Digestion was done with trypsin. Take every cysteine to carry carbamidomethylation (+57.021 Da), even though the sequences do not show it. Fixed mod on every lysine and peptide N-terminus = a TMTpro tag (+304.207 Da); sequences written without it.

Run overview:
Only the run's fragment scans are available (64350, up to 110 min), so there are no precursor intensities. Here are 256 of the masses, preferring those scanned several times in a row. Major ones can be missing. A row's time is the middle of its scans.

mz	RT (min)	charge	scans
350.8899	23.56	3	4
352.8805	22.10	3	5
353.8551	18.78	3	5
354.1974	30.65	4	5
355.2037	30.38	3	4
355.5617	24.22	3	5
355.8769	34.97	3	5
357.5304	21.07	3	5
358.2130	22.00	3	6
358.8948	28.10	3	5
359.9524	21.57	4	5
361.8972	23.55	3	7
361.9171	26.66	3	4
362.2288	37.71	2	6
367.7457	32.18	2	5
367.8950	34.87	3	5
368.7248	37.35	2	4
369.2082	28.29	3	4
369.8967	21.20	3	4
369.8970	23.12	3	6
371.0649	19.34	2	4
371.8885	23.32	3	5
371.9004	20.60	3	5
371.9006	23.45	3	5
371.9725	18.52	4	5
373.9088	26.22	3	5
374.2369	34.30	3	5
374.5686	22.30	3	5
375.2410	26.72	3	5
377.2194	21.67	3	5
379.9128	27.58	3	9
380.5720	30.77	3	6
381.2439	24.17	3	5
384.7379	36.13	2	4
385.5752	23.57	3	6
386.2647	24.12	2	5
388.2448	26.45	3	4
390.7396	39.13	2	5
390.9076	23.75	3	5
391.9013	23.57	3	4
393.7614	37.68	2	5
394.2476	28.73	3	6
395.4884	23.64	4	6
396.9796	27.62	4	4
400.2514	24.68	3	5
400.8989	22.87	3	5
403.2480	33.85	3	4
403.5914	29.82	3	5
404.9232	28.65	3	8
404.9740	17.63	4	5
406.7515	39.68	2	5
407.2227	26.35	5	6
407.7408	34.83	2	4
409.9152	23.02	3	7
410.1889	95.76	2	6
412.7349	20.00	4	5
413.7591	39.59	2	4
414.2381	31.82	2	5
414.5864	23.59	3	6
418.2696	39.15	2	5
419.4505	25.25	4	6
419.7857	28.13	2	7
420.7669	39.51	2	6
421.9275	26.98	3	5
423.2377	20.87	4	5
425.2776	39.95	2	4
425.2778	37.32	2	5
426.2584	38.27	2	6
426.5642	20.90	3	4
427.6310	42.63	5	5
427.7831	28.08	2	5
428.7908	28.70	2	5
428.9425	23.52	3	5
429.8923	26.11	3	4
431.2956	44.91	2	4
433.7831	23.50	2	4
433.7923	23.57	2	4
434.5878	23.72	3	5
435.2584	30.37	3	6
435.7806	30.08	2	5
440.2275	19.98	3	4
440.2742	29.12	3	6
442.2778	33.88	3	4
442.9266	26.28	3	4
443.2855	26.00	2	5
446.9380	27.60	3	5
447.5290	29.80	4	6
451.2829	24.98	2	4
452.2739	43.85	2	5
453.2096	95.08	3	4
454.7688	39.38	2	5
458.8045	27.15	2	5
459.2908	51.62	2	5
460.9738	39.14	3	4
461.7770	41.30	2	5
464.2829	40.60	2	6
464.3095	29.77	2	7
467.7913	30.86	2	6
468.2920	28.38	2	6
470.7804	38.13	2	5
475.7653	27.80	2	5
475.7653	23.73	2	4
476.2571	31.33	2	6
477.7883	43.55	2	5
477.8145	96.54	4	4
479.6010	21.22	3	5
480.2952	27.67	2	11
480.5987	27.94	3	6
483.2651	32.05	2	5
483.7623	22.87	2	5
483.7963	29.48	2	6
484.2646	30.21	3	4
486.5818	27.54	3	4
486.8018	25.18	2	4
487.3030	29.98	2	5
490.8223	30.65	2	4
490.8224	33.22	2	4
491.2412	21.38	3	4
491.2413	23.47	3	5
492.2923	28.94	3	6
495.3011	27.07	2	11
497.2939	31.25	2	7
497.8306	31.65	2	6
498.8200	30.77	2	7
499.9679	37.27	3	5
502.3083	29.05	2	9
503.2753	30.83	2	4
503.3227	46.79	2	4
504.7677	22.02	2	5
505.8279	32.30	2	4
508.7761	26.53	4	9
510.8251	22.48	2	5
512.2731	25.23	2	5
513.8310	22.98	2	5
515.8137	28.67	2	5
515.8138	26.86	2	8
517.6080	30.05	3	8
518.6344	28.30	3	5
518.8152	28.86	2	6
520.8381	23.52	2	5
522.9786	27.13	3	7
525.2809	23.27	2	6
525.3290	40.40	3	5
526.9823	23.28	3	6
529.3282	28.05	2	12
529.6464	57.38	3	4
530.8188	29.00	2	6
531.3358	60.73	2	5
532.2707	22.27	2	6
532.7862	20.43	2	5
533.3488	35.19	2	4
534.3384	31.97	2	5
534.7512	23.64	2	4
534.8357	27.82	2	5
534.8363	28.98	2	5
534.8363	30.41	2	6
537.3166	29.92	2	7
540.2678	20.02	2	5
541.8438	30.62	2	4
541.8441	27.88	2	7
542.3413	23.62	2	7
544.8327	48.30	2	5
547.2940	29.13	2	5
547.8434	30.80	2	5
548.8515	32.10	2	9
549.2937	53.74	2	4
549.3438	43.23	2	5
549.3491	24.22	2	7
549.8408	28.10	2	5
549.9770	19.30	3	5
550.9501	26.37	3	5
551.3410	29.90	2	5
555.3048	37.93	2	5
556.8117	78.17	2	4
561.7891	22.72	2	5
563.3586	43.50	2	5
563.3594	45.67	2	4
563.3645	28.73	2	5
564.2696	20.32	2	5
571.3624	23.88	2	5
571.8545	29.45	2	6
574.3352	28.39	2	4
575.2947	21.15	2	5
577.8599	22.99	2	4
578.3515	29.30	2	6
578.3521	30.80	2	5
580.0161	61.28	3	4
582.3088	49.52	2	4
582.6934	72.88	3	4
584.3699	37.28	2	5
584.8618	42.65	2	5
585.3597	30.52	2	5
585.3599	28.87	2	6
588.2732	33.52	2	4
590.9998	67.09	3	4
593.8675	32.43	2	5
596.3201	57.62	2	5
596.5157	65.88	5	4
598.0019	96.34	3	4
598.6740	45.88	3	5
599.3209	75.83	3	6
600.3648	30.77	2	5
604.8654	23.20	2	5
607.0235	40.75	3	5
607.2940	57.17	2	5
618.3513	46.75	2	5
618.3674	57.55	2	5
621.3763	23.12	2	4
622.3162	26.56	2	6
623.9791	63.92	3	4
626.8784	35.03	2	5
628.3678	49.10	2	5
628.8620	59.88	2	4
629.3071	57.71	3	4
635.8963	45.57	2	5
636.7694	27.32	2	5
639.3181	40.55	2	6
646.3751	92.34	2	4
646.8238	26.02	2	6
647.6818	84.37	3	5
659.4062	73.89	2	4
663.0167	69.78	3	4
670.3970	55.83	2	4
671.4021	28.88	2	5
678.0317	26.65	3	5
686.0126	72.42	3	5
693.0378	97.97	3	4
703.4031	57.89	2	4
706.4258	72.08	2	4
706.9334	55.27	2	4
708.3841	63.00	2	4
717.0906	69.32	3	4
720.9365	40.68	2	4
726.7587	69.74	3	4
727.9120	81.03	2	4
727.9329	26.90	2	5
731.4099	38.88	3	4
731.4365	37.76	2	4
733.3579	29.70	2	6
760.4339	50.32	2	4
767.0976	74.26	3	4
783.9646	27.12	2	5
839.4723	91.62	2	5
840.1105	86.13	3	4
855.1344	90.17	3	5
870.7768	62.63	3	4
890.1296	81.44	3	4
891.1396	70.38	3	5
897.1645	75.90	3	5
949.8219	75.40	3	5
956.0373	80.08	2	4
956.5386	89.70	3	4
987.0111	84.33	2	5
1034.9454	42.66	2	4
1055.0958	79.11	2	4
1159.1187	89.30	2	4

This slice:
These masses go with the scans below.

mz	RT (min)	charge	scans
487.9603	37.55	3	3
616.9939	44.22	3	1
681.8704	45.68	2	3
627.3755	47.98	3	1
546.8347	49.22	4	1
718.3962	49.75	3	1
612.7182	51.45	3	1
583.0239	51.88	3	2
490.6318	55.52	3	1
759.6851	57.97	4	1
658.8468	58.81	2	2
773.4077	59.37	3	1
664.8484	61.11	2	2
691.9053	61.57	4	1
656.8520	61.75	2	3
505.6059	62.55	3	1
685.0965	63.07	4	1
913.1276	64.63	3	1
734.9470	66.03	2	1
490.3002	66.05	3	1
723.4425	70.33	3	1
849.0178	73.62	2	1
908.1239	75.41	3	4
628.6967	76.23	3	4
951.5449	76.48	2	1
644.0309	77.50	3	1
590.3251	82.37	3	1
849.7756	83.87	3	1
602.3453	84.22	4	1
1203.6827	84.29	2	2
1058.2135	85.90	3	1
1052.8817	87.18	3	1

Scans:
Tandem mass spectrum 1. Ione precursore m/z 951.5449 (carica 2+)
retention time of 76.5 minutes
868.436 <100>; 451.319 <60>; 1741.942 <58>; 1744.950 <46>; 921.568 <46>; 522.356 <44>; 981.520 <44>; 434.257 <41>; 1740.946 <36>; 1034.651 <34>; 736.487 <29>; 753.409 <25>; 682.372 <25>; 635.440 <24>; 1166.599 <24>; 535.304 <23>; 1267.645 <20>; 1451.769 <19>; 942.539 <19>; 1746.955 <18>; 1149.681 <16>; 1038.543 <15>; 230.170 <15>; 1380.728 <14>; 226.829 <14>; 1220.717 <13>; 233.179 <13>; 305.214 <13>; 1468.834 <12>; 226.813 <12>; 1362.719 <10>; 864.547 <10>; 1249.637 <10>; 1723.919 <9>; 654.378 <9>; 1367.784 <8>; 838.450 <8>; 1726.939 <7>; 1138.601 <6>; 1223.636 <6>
Rank 1: ETFADIGQTLAK - secure
Fragment matches: y1 (451.319), y2 (522.356), y3 (635.440), y4 (736.487), y5 (864.547), y6 (921.568), y7 (1034.651), y8 (1149.681), y9 (1220.717), y10 (1367.784), y11 (1468.834), b1 (434.257), b2 (535.304), b3 (682.372), b4 (753.409), b5 (868.436), b6 (981.520), b7 (1038.543), b8 (1166.599), b9 (1267.645), b10 (1380.728), b11 (1451.769), b9-H2O (1249.637), b10-H2O (1362.719), a3 (654.378), a8 (1138.601), prec-H2O 2+ (942.539), whole tag (305.214)

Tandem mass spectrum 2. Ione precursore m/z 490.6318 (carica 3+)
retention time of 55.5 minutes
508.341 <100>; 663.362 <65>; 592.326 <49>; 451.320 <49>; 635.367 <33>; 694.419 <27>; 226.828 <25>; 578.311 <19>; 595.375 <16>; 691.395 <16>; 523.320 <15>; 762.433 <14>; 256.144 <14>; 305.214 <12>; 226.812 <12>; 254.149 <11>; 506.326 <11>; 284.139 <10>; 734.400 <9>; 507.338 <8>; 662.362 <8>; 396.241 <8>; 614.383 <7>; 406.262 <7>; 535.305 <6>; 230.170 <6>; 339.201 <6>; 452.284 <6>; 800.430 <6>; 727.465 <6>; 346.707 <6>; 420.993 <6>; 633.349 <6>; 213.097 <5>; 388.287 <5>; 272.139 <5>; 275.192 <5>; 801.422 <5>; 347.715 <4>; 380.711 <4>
Rank 1: DGTIALSGK - secure
Fragment matches: y1 (451.320), y2 (508.341), y3 (595.375), b3 (578.311), b4 (691.395), b5 (762.433), whole tag (305.214)

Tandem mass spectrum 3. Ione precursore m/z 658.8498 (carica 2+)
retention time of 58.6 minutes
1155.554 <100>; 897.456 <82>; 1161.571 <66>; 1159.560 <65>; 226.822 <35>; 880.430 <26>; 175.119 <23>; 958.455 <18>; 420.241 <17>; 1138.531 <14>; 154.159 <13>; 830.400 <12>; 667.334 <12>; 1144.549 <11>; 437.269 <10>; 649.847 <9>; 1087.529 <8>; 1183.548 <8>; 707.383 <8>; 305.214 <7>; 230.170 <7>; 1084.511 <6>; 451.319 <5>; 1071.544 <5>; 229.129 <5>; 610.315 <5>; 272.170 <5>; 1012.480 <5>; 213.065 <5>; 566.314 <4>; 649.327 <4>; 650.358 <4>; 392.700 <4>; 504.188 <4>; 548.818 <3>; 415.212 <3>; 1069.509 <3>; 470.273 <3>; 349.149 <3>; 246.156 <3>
Rank 1: DW(kyn)GYQLAR - probable
Fragment matches: y1 (175.119), y2 (246.156), y5 (650.358), y6 (707.383), y7 (897.456), b1 (420.241), b2 (610.315), b3 (667.334), b4 (830.400), b5 (958.455), b6 (1071.544), y2-NH3 (229.129), y4-NH3 (470.273), y7-NH3 (880.430), b3-H2O (649.327), prec-H2O 2+ (649.847), int(GYQ) (349.149), whole tag (305.214)

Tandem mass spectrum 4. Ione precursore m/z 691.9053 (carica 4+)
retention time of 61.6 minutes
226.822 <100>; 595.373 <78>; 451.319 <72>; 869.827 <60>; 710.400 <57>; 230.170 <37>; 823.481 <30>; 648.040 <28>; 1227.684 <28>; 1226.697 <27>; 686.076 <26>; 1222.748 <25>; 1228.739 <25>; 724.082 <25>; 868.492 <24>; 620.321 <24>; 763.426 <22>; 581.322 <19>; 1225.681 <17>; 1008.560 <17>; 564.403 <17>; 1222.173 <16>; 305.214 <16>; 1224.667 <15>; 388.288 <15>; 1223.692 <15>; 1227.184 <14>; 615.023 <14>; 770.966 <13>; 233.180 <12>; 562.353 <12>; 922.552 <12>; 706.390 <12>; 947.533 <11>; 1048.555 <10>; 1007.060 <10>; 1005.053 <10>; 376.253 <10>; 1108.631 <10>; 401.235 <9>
Rank 1: AEDKGDKWVLN(deam)GSK - secure
Fragment matches: y1 (451.319), y3 (595.373), y4 (710.400), y5 (823.481), y6 (922.552), y7 (1108.631), y8 2+ (770.966), b1 (376.253), b3 (620.321), b6 (1224.667), b8 3+ (615.023), b9 3+ (648.040), b11 3+ (724.082), whole tag (305.214), b6 isotope (1225.681)

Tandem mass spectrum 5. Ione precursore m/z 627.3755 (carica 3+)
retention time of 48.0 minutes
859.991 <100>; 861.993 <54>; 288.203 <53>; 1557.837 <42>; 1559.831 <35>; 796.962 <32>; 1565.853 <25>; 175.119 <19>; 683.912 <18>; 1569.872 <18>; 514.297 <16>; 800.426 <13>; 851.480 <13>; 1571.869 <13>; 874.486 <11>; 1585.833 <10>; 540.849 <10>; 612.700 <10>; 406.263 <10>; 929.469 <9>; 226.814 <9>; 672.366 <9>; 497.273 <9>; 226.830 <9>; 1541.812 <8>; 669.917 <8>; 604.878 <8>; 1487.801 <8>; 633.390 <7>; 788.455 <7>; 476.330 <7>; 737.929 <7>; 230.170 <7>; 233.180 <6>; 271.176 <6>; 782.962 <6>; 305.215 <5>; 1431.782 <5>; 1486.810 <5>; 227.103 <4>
Rank 1: TLKEQGTPEIR - secure
Fragment matches: y1 (175.119), y2 (288.203), y4 (514.297), y6 (672.366), y7 (800.426), y8 (929.469), y10 2+ (737.929), b1 (406.263), b3 2+ (476.330), b4 2+ (540.849), b5 2+ (604.878), b6 2+ (633.390), b7 2+ (683.912), b9 2+ (796.962), y2-NH3 (271.176), y4-NH3 (497.273), whole tag (305.215)

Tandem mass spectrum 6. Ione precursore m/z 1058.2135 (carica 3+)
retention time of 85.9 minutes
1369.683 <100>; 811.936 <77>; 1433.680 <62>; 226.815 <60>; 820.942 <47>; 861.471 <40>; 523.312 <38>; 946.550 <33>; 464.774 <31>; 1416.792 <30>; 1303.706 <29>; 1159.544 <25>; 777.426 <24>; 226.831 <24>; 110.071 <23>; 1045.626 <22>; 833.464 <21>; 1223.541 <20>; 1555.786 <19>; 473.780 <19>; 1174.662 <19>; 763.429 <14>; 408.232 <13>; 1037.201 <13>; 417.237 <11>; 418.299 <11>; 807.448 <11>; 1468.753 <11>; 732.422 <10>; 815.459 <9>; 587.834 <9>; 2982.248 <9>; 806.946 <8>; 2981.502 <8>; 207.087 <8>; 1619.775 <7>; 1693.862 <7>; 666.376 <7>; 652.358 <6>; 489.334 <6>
Rank 1: LANETLVEELHSVPLPASFGENM(ox)QAR - secure
Fragment matches: y11 (1223.541), y13 (1433.680), y15 (1619.775), b1 (418.299), b2 (489.334), b4 (732.422), b5 (833.464), b6 (946.550), b7 (1045.626), b8 (1174.662), b9 (1303.706), b10 (1416.792), b11 2+ (777.426), b12 2+ (820.942), y11-CH4SO (1159.544), y13-CH4SO (1369.683), y14-CH4SO (1468.753), y15-CH4SO (1555.786), b5-H2O (815.459), b12-H2O 2+ (811.936), b13-H2O 2+ (861.471), b25-NH3 (2981.502), imm. H (110.071)

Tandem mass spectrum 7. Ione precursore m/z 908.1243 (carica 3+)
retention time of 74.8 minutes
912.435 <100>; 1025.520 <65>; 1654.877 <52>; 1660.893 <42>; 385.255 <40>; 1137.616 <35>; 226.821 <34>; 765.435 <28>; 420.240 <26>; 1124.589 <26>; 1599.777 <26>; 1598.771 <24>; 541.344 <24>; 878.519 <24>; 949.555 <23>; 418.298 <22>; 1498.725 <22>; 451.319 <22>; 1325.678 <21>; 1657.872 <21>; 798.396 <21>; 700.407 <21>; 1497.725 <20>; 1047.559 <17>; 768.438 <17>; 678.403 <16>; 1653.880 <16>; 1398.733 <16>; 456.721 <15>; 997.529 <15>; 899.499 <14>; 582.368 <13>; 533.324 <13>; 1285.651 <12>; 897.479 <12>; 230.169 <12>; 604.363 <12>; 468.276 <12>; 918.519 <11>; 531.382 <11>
Rank 1: YNTN(deam)GGIVTGDGMGMALSHGVPLR - probable; alternatively YN(deam)TNGGIVTGDGMGMALSHGVPLR - outside chance
These differ only in where the modification sits.
Fragment matches (first sequence): y3 (385.255), y5 (541.344), y6 (678.403), y7 (765.435), y8 (878.519), y9 (949.555), y11 (1137.616), y13 (1325.678), y15 (1497.725), y16 (1598.771), b1 (468.276), b4 (798.396), b6 (912.435), b7 (1025.520), b8 (1124.589), a7 (997.529), y15 isotope (1498.725), y16 isotope (1599.777)

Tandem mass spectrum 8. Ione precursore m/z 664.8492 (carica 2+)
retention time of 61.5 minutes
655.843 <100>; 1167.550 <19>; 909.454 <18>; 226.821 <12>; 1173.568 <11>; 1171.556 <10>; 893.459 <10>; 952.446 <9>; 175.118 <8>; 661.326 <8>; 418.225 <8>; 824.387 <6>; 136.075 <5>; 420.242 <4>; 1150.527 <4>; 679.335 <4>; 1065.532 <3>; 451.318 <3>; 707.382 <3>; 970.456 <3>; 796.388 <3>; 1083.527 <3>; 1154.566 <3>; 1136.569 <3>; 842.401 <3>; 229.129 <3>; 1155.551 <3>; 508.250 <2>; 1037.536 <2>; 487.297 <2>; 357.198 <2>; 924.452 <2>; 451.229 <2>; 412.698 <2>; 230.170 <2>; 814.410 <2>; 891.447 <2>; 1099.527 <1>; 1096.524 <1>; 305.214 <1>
Compared with scan 3, this peptide measures about 12.00 Da heavier. Shared peaks include that scan's b1, y1 and y6. Shifted by that mass: that scan's b3 to 679.335, b4 to 842.401, b5 to 970.456, y7 to 909.454.
Rank 1: DW(ox)GYQLAR - probable
Fragment matches: y1 (175.118), y4 (487.297), y6 (707.382), y7 (909.454), b1 (420.242), b3 (679.335), b4 (842.401), b5 (970.456), y2-NH3 (229.129), b3-H2O (661.326), b4-H2O (824.387), b5-H2O (952.446), b6-H2O (1065.532), b7-H2O (1136.569), prec-H2O 2+ (655.843), imm. Y (136.075), whole tag (305.214)

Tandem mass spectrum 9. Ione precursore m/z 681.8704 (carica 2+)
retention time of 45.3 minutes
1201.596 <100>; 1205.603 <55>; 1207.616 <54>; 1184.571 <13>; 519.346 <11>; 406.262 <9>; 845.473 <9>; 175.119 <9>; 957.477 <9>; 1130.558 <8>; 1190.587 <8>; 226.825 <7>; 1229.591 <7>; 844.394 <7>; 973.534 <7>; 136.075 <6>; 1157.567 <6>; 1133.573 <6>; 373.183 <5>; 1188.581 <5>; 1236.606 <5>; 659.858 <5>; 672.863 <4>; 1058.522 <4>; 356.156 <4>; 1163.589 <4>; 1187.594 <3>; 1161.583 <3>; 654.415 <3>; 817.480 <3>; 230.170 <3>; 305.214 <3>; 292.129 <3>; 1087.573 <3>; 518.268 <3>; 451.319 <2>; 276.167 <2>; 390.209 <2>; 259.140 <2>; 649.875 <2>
Rank 1: TLYYQNTR - secure
Fragment matches: y1 (175.119), y2 (276.167), y3 (390.209), y4 (518.268), y6 (844.394), y7 (957.477), b1 (406.262), b2 (519.346), b4 (845.473), b5 (973.534), b6 (1087.573), y2-NH3 (259.140), y3-NH3 (373.183), a3 (654.415), a4 (817.480), prec-H2O 2+ (672.863), imm. Y (136.075), whole tag (305.214)

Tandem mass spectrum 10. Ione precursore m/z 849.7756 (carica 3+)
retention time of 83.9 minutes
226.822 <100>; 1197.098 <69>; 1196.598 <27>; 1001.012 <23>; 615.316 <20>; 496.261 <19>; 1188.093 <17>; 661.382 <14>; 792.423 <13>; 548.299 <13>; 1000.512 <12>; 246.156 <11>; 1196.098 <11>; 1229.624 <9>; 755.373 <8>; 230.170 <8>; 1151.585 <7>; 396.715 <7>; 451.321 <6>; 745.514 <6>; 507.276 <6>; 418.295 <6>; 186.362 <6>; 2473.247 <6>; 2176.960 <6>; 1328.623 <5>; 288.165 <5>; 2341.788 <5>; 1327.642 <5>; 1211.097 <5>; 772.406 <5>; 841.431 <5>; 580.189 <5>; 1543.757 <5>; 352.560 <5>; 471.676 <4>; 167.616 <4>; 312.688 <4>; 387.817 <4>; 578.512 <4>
Rank 1: GADLMQALVDSELQPSRGQ(deam)AR - probable
Fragment matches: y2 (246.156), y7 (772.406), y9 2+ (507.276), y11 (1229.624), y11 2+ (615.316), y18 2+ (1000.512), b3 (548.299), b4 (661.382), b5 (792.423), b19 2+ (1151.585), y7-NH3 (755.373), y18 2+ isotope (1001.012)

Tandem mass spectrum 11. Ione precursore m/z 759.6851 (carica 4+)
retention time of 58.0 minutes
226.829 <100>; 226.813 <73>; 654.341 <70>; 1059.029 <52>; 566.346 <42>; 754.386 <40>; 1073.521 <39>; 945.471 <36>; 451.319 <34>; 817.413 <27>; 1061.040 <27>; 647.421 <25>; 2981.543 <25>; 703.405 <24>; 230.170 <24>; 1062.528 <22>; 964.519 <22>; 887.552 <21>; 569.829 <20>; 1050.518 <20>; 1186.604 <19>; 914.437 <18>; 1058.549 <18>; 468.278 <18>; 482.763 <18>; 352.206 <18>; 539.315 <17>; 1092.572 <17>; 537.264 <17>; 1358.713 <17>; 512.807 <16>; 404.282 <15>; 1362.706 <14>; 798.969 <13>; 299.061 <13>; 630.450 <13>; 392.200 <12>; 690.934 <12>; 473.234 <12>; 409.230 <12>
Rank 1: VLIEQHNTAESESPEAIKK - secure
Fragment matches: y1 (451.319), y6 2+ (647.421), y7 2+ (690.934), y9 2+ (798.969), b1 (404.282), b3 (630.450), b5 (887.552), b6 2+ (512.807), b7 2+ (569.829)
Likely interfering peptide: YADYQQIQFNHDK [z=3] - b2 (539.315), y2 (566.346), b3 (654.341), y3 (703.405), y5 (964.519), b6 (1073.521), y6 (1092.572), b7 (1186.604)

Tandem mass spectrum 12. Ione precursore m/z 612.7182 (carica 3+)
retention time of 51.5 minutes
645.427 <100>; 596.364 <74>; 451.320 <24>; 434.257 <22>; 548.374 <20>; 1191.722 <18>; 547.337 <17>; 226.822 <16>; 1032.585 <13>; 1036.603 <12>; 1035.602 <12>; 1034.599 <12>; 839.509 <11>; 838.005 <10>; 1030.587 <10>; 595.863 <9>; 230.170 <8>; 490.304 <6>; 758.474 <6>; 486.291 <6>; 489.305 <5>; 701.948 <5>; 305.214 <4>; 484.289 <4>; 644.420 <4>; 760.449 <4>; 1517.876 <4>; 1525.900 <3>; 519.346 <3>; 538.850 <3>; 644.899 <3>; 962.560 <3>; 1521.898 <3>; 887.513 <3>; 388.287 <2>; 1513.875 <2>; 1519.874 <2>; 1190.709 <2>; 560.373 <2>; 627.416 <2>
Rank 1: ELPKDPPK - secure
Fragment matches: y1 (451.320), y2 (548.374), y3 (645.427), y4 (760.449), y7 2+ (701.948), b1 (434.257), b2 (547.337), b4 2+ (538.850), b5 (1191.722), b5 2+ (596.364), b6 2+ (644.899), y3-H2O (627.416), a2 (519.346), int(LPKD) (758.474), whole tag (305.214)

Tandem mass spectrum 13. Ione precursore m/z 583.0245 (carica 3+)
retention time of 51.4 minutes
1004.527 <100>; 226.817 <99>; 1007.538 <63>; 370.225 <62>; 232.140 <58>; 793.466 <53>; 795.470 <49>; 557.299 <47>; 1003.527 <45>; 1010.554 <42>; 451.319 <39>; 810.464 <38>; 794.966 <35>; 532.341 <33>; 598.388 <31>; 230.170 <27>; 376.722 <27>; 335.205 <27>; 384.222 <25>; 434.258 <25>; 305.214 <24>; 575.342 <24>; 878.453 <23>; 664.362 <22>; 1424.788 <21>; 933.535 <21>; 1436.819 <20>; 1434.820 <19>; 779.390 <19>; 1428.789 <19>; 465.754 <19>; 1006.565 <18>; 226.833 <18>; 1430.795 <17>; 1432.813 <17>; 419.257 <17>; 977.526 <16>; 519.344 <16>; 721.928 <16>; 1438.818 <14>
Rank 1: EKAPDFK - probable
Fragment matches: y1 (451.319), y2 (598.388), y4 (810.464), b1 (434.258), b5 2+ (575.342), whole tag (305.214)

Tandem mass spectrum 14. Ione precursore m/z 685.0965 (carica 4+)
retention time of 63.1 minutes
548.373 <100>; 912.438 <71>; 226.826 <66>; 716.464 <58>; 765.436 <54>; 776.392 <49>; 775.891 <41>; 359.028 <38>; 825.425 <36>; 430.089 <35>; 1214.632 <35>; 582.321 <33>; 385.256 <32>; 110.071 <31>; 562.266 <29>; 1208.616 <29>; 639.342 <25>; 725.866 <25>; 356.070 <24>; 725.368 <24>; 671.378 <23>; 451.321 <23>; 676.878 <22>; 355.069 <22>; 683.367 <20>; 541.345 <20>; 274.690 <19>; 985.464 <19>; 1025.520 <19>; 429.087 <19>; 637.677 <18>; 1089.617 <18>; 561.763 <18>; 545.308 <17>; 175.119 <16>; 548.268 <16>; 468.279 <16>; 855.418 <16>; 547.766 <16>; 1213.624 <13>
Against scan 7, this peptide measures about 15.01 Da heavier. Shared peaks include scan 7's b1, y3, y5 and y7.
Rank 1: YNTNGGIVTGDGMGM(ox)ALSHGVPLR - uncertain; alternatively YNTNGGIVTGDGM(ox)GMALSHGVPLR - outside chance
These differ only in where the modification sits.
Fragment matches (first sequence): y1 (175.119), y3 (385.256), y5 (541.345), y7 (765.436), b1 (468.279), b2 (582.321), b3 (683.367), y11-CH4SO (1089.617), imm. H (110.071)

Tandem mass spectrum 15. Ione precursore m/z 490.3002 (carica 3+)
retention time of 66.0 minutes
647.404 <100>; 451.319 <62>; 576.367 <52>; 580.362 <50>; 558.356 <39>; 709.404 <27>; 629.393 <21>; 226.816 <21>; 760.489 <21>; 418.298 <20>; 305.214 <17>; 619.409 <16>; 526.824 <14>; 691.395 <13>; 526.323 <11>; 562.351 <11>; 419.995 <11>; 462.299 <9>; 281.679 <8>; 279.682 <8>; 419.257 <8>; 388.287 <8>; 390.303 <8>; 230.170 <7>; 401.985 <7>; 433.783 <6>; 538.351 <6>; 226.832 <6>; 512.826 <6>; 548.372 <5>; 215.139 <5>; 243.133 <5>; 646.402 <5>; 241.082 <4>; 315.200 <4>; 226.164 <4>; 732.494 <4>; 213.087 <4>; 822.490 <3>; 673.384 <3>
Rank 1: LASALEEK - secure
Fragment matches: y1 (451.319), y1 2+ (226.164), y2 (580.362), y3 (709.404), y4 (822.490), b1 (418.298), b3 (576.367), b4 (647.404), b5 (760.489), y2-H2O (562.351), y2-H2O 2+ (281.679), y3-H2O (691.395), b3-H2O (558.356), b4-H2O (629.393), a1 (390.303), a3 (548.372), a4 (619.409), a5 (732.494), int(LE-CO) (215.139), int(LE) (243.133), whole tag (305.214)

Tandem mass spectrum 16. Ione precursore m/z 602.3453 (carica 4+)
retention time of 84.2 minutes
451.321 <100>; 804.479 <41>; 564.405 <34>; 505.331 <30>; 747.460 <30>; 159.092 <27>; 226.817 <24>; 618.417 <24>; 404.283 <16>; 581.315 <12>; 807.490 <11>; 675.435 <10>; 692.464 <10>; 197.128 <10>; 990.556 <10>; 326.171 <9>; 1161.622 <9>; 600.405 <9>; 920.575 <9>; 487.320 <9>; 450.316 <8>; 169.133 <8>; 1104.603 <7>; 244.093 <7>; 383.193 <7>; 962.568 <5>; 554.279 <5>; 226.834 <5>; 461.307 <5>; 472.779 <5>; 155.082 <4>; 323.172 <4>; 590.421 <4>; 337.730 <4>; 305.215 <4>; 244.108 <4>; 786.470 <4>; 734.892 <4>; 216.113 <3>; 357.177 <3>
Rank 1: VTIEGWNGPVEIDQIK - secure
Fragment matches: y1 (451.321), y2 (564.405), y3 (692.464), y4 (807.490), y5 (920.575), b1 (404.283), b2 (505.331), b3 (618.417), b4 (747.460), b5 (804.479), b6 (990.556), b7 (1104.603), b8 (1161.622), y3-NH3 (675.435), b2-H2O (487.320), b3-H2O (600.405), b5-H2O (786.470), a3 (590.421), a6 (962.568), int(GP) (155.082), int(PV-CO) (169.133), int(PV) (197.128), int(GW-CO) (216.113), int(DQ) (244.093), int(GW) (244.108), int(PVE) (326.171), int(IDQ) (357.177), int(GPVE) (383.193), int(PVEID) (554.279), imm. W (159.092), whole tag (305.215)

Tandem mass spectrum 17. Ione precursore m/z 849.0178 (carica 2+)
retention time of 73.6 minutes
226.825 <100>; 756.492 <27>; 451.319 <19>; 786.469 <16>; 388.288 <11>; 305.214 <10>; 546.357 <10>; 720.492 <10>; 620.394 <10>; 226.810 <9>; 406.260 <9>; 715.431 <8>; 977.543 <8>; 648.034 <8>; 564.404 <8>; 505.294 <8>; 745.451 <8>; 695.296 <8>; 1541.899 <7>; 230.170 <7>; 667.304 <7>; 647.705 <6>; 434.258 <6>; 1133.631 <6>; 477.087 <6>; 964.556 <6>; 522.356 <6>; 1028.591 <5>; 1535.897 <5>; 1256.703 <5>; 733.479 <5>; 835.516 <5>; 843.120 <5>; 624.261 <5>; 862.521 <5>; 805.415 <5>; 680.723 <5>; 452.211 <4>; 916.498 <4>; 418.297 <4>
Rank 1: TTLIEN(deam)GVLK - secure
Fragment matches: y1 (451.319), y2 (564.404), y4 (720.492), y5 (835.516), y6 (964.556), b1 (406.260), b3 (620.394), b4 (733.479), b5 (862.521), b6 (977.543), b8 (1133.631), whole tag (305.214)

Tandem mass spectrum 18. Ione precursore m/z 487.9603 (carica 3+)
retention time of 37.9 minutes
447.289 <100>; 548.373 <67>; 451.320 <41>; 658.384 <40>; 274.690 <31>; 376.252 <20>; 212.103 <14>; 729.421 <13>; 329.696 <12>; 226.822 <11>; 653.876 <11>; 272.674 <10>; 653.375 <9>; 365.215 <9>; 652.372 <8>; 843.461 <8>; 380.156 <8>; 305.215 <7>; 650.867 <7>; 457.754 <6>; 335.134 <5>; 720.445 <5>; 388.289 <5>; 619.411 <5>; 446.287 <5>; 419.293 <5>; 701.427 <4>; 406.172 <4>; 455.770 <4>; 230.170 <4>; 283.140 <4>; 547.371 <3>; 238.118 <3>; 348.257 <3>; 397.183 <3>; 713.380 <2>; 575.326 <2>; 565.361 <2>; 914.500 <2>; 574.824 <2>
Rank 1: no peptide assigned

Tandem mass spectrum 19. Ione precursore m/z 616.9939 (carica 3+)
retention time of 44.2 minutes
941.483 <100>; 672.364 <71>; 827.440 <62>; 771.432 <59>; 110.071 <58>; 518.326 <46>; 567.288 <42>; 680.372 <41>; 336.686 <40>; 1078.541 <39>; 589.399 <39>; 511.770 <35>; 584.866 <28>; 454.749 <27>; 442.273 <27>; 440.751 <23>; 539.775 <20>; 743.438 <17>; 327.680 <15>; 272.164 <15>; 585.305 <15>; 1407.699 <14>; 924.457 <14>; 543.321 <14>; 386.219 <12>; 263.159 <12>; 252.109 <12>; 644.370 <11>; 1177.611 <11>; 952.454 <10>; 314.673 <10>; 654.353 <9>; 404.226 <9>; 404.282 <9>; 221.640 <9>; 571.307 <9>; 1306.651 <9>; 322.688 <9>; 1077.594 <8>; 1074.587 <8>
Rank 1: HTEVHNFIYQTR - secure
Fragment matches: y3 (404.226), y4 (567.288), y5 (680.372), y6 (827.440), y7 (941.483), y8 (1078.541), y8 2+ (539.775), y9 (1177.611), y10 (1306.651), y11 (1407.699), b1 (442.273), b1 2+ (221.640), b2 (543.321), b2 2+ (272.164), b3 (672.364), b3 2+ (336.686), b4 (771.432), b4 2+ (386.219), b5 2+ (454.749), b6 2+ (511.770), b7 2+ (585.305), y7-NH3 (924.457), b2-H2O 2+ (263.159), b3-H2O (654.353), b3-H2O 2+ (327.680), a3 (644.370), a4 (743.438), int(HN) (252.109), imm. H (110.071)

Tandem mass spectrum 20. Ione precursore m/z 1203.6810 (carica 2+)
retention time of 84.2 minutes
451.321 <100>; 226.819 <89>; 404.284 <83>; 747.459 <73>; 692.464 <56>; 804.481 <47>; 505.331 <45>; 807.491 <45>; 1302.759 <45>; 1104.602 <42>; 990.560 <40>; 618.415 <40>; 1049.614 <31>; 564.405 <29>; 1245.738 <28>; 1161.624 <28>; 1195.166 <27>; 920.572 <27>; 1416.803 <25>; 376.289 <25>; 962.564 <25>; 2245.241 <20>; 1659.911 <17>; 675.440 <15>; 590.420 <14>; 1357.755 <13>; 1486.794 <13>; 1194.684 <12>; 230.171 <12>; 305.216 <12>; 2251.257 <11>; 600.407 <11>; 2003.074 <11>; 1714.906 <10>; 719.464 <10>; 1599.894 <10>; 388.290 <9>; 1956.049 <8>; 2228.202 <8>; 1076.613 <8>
The same neutral mass as scan 16, at another charge and at about the same time. Recurring here: scan 16's b6, b7, b8, y1, y2, y3, y4 and y5.
Rank 1: VTIEGWNGPVEIDQIK - secure
Fragment matches: y1 (451.321), y2 (564.405), y3 (692.464), y4 (807.491), y5 (920.572), y6 (1049.614), y8 (1245.738), y9 (1302.759), y10 (1416.803), y12 (1659.911), y15 (2003.074), b1 (404.284), b2 (505.331), b3 (618.415), b4 (747.459), b5 (804.481), b6 (990.560), b7 (1104.602), b8 (1161.624), b10 (1357.755), b11 (1486.794), b13 (1714.906), b15 (1956.049), y3-NH3 (675.440), b3-H2O (600.407), a1 (376.289), a3 (590.420), a4 (719.464), a6 (962.564), a7 (1076.613), prec-H2O 2+ (1194.684), prec-NH3 2+ (1195.166), whole tag (305.216)

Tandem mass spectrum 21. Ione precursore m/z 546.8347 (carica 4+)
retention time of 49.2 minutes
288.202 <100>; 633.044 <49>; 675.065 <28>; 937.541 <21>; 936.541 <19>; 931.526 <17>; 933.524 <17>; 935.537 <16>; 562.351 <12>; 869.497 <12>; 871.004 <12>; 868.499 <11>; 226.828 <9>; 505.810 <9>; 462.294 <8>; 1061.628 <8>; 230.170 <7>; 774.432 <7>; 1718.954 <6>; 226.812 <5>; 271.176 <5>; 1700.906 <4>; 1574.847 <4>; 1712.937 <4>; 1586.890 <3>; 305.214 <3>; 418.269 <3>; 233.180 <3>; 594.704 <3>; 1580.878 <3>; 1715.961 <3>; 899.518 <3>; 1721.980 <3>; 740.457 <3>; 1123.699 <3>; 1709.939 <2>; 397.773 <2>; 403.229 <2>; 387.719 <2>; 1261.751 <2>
Rank 1: GKESLPEKDLR - secure
Fragment matches: y2 (288.202), y3 (403.229), y4 2+ (418.269), y6 (1061.628), y8 (1261.751), b2 2+ (397.773), b3 2+ (462.294), b4 2+ (505.810), b5 (1123.699), b5 2+ (562.351), b8 3+ (594.704), b9 3+ (633.044), y2-NH3 (271.176), int(PEKD) (774.432), whole tag (305.214)

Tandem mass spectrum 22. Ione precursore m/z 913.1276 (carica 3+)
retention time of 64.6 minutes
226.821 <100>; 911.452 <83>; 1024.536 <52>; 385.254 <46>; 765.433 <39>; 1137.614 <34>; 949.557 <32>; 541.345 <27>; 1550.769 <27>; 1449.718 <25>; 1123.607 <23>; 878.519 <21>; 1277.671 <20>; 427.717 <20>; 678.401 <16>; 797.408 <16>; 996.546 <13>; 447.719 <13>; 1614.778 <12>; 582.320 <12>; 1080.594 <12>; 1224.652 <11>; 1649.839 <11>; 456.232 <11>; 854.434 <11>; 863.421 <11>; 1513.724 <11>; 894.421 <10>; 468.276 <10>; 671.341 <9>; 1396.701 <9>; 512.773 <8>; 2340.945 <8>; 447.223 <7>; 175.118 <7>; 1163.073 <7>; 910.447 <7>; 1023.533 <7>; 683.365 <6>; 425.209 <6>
Relative to scan 7, this peptide measures about 15.01 Da heavier. Recurring here: scan 7's b1, y3, y5, y6, y7, y8, y9 and y11.
Rank 1: YNTNGGIVTGDGM(ox)GMALSHGVPLR - secure
Fragment matches: y1 (175.118), y3 (385.254), y5 (541.345), y6 (678.401), y7 (765.433), y8 (878.519), y9 (949.557), y10 (1080.594), y11 (1137.614), y13 2+ (671.341), y15 (1513.724), y16 (1614.778), b1 (468.276), b2 (582.320), b3 (683.365), b4 (797.408), b5 (854.434), b6 (911.452), b7 (1024.536), b8 (1123.607), b9 (1224.652), b11 (1396.701), y13-CH4SO (1277.671), y15-CH4SO (1449.718), y16-CH4SO (1550.769), y17-CH4SO (1649.839), b6-NH3 (894.421), a7 (996.546)

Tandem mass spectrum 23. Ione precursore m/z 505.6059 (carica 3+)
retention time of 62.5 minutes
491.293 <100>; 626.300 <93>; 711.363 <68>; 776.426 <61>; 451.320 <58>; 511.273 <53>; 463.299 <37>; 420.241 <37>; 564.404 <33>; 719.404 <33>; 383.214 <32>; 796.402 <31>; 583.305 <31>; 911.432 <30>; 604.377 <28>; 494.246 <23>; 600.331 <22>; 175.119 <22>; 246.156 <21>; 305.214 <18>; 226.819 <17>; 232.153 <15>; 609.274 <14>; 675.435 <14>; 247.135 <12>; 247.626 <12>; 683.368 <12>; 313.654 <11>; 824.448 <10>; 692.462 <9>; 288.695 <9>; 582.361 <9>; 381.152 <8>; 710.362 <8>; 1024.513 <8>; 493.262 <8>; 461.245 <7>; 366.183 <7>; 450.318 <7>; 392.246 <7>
Rank 1: WLN(deam)GIDQHAR - secure
Fragment matches: y1 (175.119), y2 (246.156), y3 (383.214), y4 (511.273), y5 (626.300), y5 2+ (313.654), y7 (796.402), y8 (911.432), y9 (1024.513), b1 (491.293), b2 (604.377), b3 (719.404), b4 (776.426), y4-H2O (493.262), y4-NH3 (494.246), y4-NH3 2+ (247.626), y5-NH3 (609.274), a1 (463.299), int(DQH) (381.152), whole tag (305.214)

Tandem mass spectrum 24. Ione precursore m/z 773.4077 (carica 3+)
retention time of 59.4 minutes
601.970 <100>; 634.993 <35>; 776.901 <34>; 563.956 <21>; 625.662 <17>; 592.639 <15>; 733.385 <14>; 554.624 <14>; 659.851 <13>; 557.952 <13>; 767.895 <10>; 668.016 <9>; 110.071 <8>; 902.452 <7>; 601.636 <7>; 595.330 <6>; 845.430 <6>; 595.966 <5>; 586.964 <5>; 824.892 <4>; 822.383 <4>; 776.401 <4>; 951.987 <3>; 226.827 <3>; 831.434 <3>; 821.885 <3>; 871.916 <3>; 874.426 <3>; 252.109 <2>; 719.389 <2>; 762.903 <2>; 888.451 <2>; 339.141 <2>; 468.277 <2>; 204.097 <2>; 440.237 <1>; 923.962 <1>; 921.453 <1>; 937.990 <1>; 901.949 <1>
Rank 1: YCEKEFSHNVVLAN - secure
Fragment matches: y2 (204.097), b1 (468.277), b4 2+ (595.330), b5 2+ (659.851), b6 2+ (733.385), b7 2+ (776.901), b8 2+ (845.430), b9 2+ (902.452), b10 2+ (951.987), b7-H2O 2+ (767.895), int(SHN) (339.141), imm. H (110.071)

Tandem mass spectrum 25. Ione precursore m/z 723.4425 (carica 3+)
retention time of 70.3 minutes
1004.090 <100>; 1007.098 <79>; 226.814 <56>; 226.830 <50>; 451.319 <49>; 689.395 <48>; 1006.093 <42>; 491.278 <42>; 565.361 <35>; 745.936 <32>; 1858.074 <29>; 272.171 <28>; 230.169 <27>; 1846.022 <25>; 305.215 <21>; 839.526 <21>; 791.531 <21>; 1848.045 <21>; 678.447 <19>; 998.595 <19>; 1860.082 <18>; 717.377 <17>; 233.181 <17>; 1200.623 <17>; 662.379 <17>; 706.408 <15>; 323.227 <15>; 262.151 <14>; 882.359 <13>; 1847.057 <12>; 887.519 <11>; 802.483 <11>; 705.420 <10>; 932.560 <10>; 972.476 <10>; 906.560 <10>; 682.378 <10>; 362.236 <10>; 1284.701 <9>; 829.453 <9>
Rank 1: GEPELKDIINK - secure
Fragment matches: y1 (451.319), y2 (565.361), y3 (678.447), y4 (791.531), y5 (906.560), y9 2+ (839.526), b1 (362.236), b2 (491.278), b4 (717.377), b7 2+ (689.395), b8 2+ (745.936), b9 2+ (802.483), int(PELKD) (887.519), whole tag (305.215)

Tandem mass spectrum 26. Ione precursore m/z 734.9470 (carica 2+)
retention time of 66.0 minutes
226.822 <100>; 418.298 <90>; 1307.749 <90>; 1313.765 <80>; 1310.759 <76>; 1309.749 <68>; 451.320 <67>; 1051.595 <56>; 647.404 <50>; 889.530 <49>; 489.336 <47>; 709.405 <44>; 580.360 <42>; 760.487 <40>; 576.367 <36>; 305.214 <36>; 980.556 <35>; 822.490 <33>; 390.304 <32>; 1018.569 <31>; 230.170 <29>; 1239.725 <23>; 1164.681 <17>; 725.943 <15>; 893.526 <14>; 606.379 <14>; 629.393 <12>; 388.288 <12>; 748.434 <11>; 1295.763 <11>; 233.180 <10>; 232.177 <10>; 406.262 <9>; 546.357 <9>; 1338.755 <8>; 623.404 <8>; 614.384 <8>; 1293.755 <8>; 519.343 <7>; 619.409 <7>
Same neutral mass as scan 15, in a different charge state and at about the same time. Shared peaks include scan 15's b1, b3, b4, b5, y1, y2, y3 and y4.
Rank 1: LASALEEK - secure
Fragment matches: y1 (451.320), y2 (580.360), y3 (709.405), y4 (822.490), y5 (893.526), y6 (980.556), y7 (1051.595), b1 (418.298), b2 (489.336), b3 (576.367), b4 (647.404), b5 (760.487), b6 (889.530), b7 (1018.569), b4-H2O (629.393), a1 (390.304), a4 (619.409), prec-H2O 2+ (725.943), whole tag (305.214)

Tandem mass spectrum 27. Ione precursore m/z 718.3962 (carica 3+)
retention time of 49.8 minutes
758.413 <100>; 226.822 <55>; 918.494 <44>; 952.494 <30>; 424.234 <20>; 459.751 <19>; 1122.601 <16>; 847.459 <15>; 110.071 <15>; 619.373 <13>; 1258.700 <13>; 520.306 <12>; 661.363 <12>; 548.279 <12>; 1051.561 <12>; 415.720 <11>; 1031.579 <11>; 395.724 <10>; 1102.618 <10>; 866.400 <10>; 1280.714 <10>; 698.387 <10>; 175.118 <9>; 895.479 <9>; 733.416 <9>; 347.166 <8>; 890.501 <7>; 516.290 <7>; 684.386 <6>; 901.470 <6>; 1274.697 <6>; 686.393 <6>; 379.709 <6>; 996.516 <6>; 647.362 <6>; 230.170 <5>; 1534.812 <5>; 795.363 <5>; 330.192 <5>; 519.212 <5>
Rank 1: TNVNGGAIAVGHPLGASGTR - secure
Fragment matches: y1 (175.118), y6 (548.279), y7 (661.363), y8 (758.413), y8 2+ (379.709), y9 (895.479), y10 (952.494), y11 (1051.561), y12 (1122.601), y17 (1534.812), b2 (520.306), b3 (619.373), b4 (733.416), b6 (847.459), b7 (918.494), b8 (1031.579), b9 (1102.618), b11 (1258.700), b12 2+ (698.387), b7-NH3 (901.470), a7 (890.501), imm. H (110.071)

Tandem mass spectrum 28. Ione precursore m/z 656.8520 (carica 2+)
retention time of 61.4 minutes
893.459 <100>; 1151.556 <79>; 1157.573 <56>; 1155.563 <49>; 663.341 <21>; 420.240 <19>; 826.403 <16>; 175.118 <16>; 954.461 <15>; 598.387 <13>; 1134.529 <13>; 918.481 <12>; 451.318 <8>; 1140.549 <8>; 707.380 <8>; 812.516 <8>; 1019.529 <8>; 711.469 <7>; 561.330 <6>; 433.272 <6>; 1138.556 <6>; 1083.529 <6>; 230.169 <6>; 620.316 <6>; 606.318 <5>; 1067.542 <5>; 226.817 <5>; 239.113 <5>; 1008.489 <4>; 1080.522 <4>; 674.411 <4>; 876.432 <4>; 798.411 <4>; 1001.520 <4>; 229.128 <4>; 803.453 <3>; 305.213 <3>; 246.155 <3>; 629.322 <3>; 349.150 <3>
Against scan 3, the neutral mass is about 4.00 Da lighter. The peaks in common include scan 3's b1, y1, y2 and y6. Shifted by that mass: that scan's b2 to 606.318, b3 to 663.341, b4 to 826.403, b5 to 954.461, b6 to 1067.542.
Rank 1: DWGYQLAR - secure
Fragment matches: y1 (175.118), y2 (246.155), y6 (707.380), y7 (893.459), b1 (420.240), b2 (606.318), b3 (663.341), b4 (826.403), b5 (954.461), b6 (1067.542), y2-NH3 (229.128), y7-NH3 (876.432), a4 (798.411), int(GYQ) (349.150), whole tag (305.213)
Likely interfering peptide: QQLEDTHTLFK [z=3] - y1 (451.318), b2 (561.330), y2 (598.387), b3 (674.411), y3 (711.469), b4 (803.453), y4 (812.516), b5 (918.481), b6 (1019.529)

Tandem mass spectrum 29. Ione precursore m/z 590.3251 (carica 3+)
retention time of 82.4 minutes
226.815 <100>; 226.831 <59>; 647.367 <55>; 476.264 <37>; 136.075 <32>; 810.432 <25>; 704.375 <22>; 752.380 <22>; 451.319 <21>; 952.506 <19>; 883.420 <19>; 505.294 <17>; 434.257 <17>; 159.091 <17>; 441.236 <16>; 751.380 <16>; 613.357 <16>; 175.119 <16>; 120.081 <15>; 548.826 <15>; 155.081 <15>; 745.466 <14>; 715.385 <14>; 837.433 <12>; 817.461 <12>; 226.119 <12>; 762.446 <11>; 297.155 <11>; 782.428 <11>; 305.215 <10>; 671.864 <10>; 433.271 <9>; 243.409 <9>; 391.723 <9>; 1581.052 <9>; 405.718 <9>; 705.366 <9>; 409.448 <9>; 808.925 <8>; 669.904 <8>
Rank 1: EVGGYAALLN(deam)GLMR - favoured
Fragment matches: y1 (175.119), y4 (476.264), y6 (704.375), y7 (817.461), b1 (434.257), b4 (647.367), b5 (810.432), b7 (952.506), imm. Y (136.075), whole tag (305.215)

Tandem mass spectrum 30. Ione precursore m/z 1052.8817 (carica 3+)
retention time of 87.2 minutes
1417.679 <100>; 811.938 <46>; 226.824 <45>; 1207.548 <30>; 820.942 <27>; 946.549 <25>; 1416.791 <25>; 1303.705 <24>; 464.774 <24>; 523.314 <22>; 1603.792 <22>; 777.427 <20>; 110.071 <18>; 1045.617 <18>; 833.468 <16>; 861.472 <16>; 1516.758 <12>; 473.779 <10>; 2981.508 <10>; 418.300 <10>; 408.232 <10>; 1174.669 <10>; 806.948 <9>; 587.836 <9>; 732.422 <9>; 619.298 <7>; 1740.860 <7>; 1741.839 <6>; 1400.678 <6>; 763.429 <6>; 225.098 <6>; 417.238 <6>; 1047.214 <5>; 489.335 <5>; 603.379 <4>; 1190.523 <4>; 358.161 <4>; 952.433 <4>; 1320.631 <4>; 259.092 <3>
Against scan 6, the neutral mass is about 16.00 Da lighter. Shared peaks include that scan's b5, b6, b7, b8, b9, b10, b11 2+ and b12 2+. Shifted by that mass: scan 6's y11 to 1207.548, y13 to 1417.679, y15 to 1603.792.
Rank 1: LANETLVEELHSVPLPASFGENMQAR - secure
Fragment matches: y5 (619.298), y8 (952.433), y11 (1207.548), y12 (1320.631), y13 (1417.679), y14 (1516.758), y15 (1603.792), y16 (1740.860), b1 (418.300), b2 (489.335), b3 (603.379), b4 (732.422), b5 (833.468), b6 (946.549), b7 (1045.617), b8 (1174.669), b9 (1303.705), b10 (1416.791), b11 2+ (777.427), b12 2+ (820.942), y11-NH3 (1190.523), y13-NH3 (1400.678), b12-H2O 2+ (811.938), b13-H2O 2+ (861.472), prec-NH3 3+ (1047.214), int(HS) (225.098), int(EE) (259.092), int(VEE) (358.161), imm. H (110.071)

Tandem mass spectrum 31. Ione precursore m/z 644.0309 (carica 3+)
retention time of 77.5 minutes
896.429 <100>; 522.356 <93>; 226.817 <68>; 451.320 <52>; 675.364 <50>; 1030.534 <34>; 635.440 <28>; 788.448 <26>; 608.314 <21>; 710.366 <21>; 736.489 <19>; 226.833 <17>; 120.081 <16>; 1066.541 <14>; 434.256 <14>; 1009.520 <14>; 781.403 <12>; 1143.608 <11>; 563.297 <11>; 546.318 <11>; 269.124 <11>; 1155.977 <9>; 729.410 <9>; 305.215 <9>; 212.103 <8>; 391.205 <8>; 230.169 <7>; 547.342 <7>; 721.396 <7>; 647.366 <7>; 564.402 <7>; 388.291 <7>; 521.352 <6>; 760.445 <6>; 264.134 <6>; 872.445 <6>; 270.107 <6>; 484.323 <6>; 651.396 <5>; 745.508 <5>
Relative to scan 1, the neutral mass is about 28.00 Da heavier. The peaks in common include scan 1's b1, y1, y2, y3 and y4. Moved by the same mass: that scan's b2 to 563.297, b3 to 710.366, b4 to 781.403, b5 to 896.429, b6 to 1009.520.
Rank 1: ET(fo)FADIGQTLAK - probable
Fragment matches: y1 (451.320), y2 (522.356), y3 (635.440), y4 (736.489), b1 (434.256), b2 (563.297), b3 (710.366), b4 (781.403), b5 (896.429), b6 (1009.520), b7 (1066.541), imm. F (120.081), whole tag (305.215)

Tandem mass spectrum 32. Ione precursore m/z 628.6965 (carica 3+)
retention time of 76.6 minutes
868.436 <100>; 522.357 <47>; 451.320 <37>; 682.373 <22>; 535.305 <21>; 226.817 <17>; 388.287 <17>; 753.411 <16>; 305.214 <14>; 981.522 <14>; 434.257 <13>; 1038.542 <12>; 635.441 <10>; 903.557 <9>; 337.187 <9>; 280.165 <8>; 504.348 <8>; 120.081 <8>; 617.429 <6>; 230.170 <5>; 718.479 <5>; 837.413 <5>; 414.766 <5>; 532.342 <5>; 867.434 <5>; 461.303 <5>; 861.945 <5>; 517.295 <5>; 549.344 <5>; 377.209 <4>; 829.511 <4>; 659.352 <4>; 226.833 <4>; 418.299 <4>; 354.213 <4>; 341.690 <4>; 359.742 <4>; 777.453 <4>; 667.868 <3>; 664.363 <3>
Relative to scan 1, this peptide measures about 18.01 Da lighter. Recurring here: that scan's b3, b4, b5, b6, b7, y1, y2 and y3. Moved by the same mass: scan 1's y4 to 718.479, y6 to 903.557.
Rank 1: ETFADIGQT(-h2o)LAK - probable
Fragment matches: y1 (451.320), y2 (522.357), y3 (635.441), y4 (718.479), y4 2+ (359.742), y6 (903.557), b1 (434.257), b2 (535.305), b3 (682.373), b4 (753.411), b5 (868.436), b6 (981.522), b7 (1038.542), y2-H2O (504.348), y3-H2O (617.429), y5-NH3 (829.511), y5-H2O 2+ (414.766), b2-H2O (517.295), b3-H2O (664.363), imm. F (120.081), whole tag (305.214)

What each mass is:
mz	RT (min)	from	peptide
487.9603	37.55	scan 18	not assigned
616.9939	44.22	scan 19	HTEVHNFIYQTR
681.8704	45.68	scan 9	TLYYQNTR
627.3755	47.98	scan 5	TLKEQGTPEIR
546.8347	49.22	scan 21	GKESLPEKDLR
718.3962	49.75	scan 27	TNVNGGAIAVGHPLGASGTR
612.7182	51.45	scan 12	ELPKDPPK
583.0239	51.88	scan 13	EKAPDFK
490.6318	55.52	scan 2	DGTIALSGK
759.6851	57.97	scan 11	VLIEQHNTAESESPEAIKK
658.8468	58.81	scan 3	DW(kyn)GYQLAR
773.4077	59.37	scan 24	YCEKEFSHNVVLAN
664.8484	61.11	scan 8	DW(ox)GYQLAR
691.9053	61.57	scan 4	AEDKGDKWVLN(deam)GSK
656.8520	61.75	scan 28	DWGYQLAR
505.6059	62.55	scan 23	WLN(deam)GIDQHAR
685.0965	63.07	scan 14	YNTNGGIVTGDGMGM(ox)ALSHGVPLR (site uncertain)
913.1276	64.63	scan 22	YNTNGGIVTGDGM(ox)GMALSHGVPLR
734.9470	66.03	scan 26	LASALEEK
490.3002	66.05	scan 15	LASALEEK
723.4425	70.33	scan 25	GEPELKDIINK
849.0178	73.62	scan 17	TTLIEN(deam)GVLK
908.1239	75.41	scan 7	YNTN(deam)GGIVTGDGMGMALSHGVPLR (site uncertain)
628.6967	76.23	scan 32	ETFADIGQT(-h2o)LAK
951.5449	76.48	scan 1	ETFADIGQTLAK
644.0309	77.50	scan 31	ET(fo)FADIGQTLAK
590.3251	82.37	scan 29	EVGGYAALLN(deam)GLMR (uncertain)
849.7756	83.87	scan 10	GADLMQALVDSELQPSRGQ(deam)AR
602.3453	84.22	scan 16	VTIEGWNGPVEIDQIK
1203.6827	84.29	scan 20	VTIEGWNGPVEIDQIK
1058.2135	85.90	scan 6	LANETLVEELHSVPLPASFGENM(ox)QAR
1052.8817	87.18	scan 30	LANETLVEELHSVPLPASFGENMQAR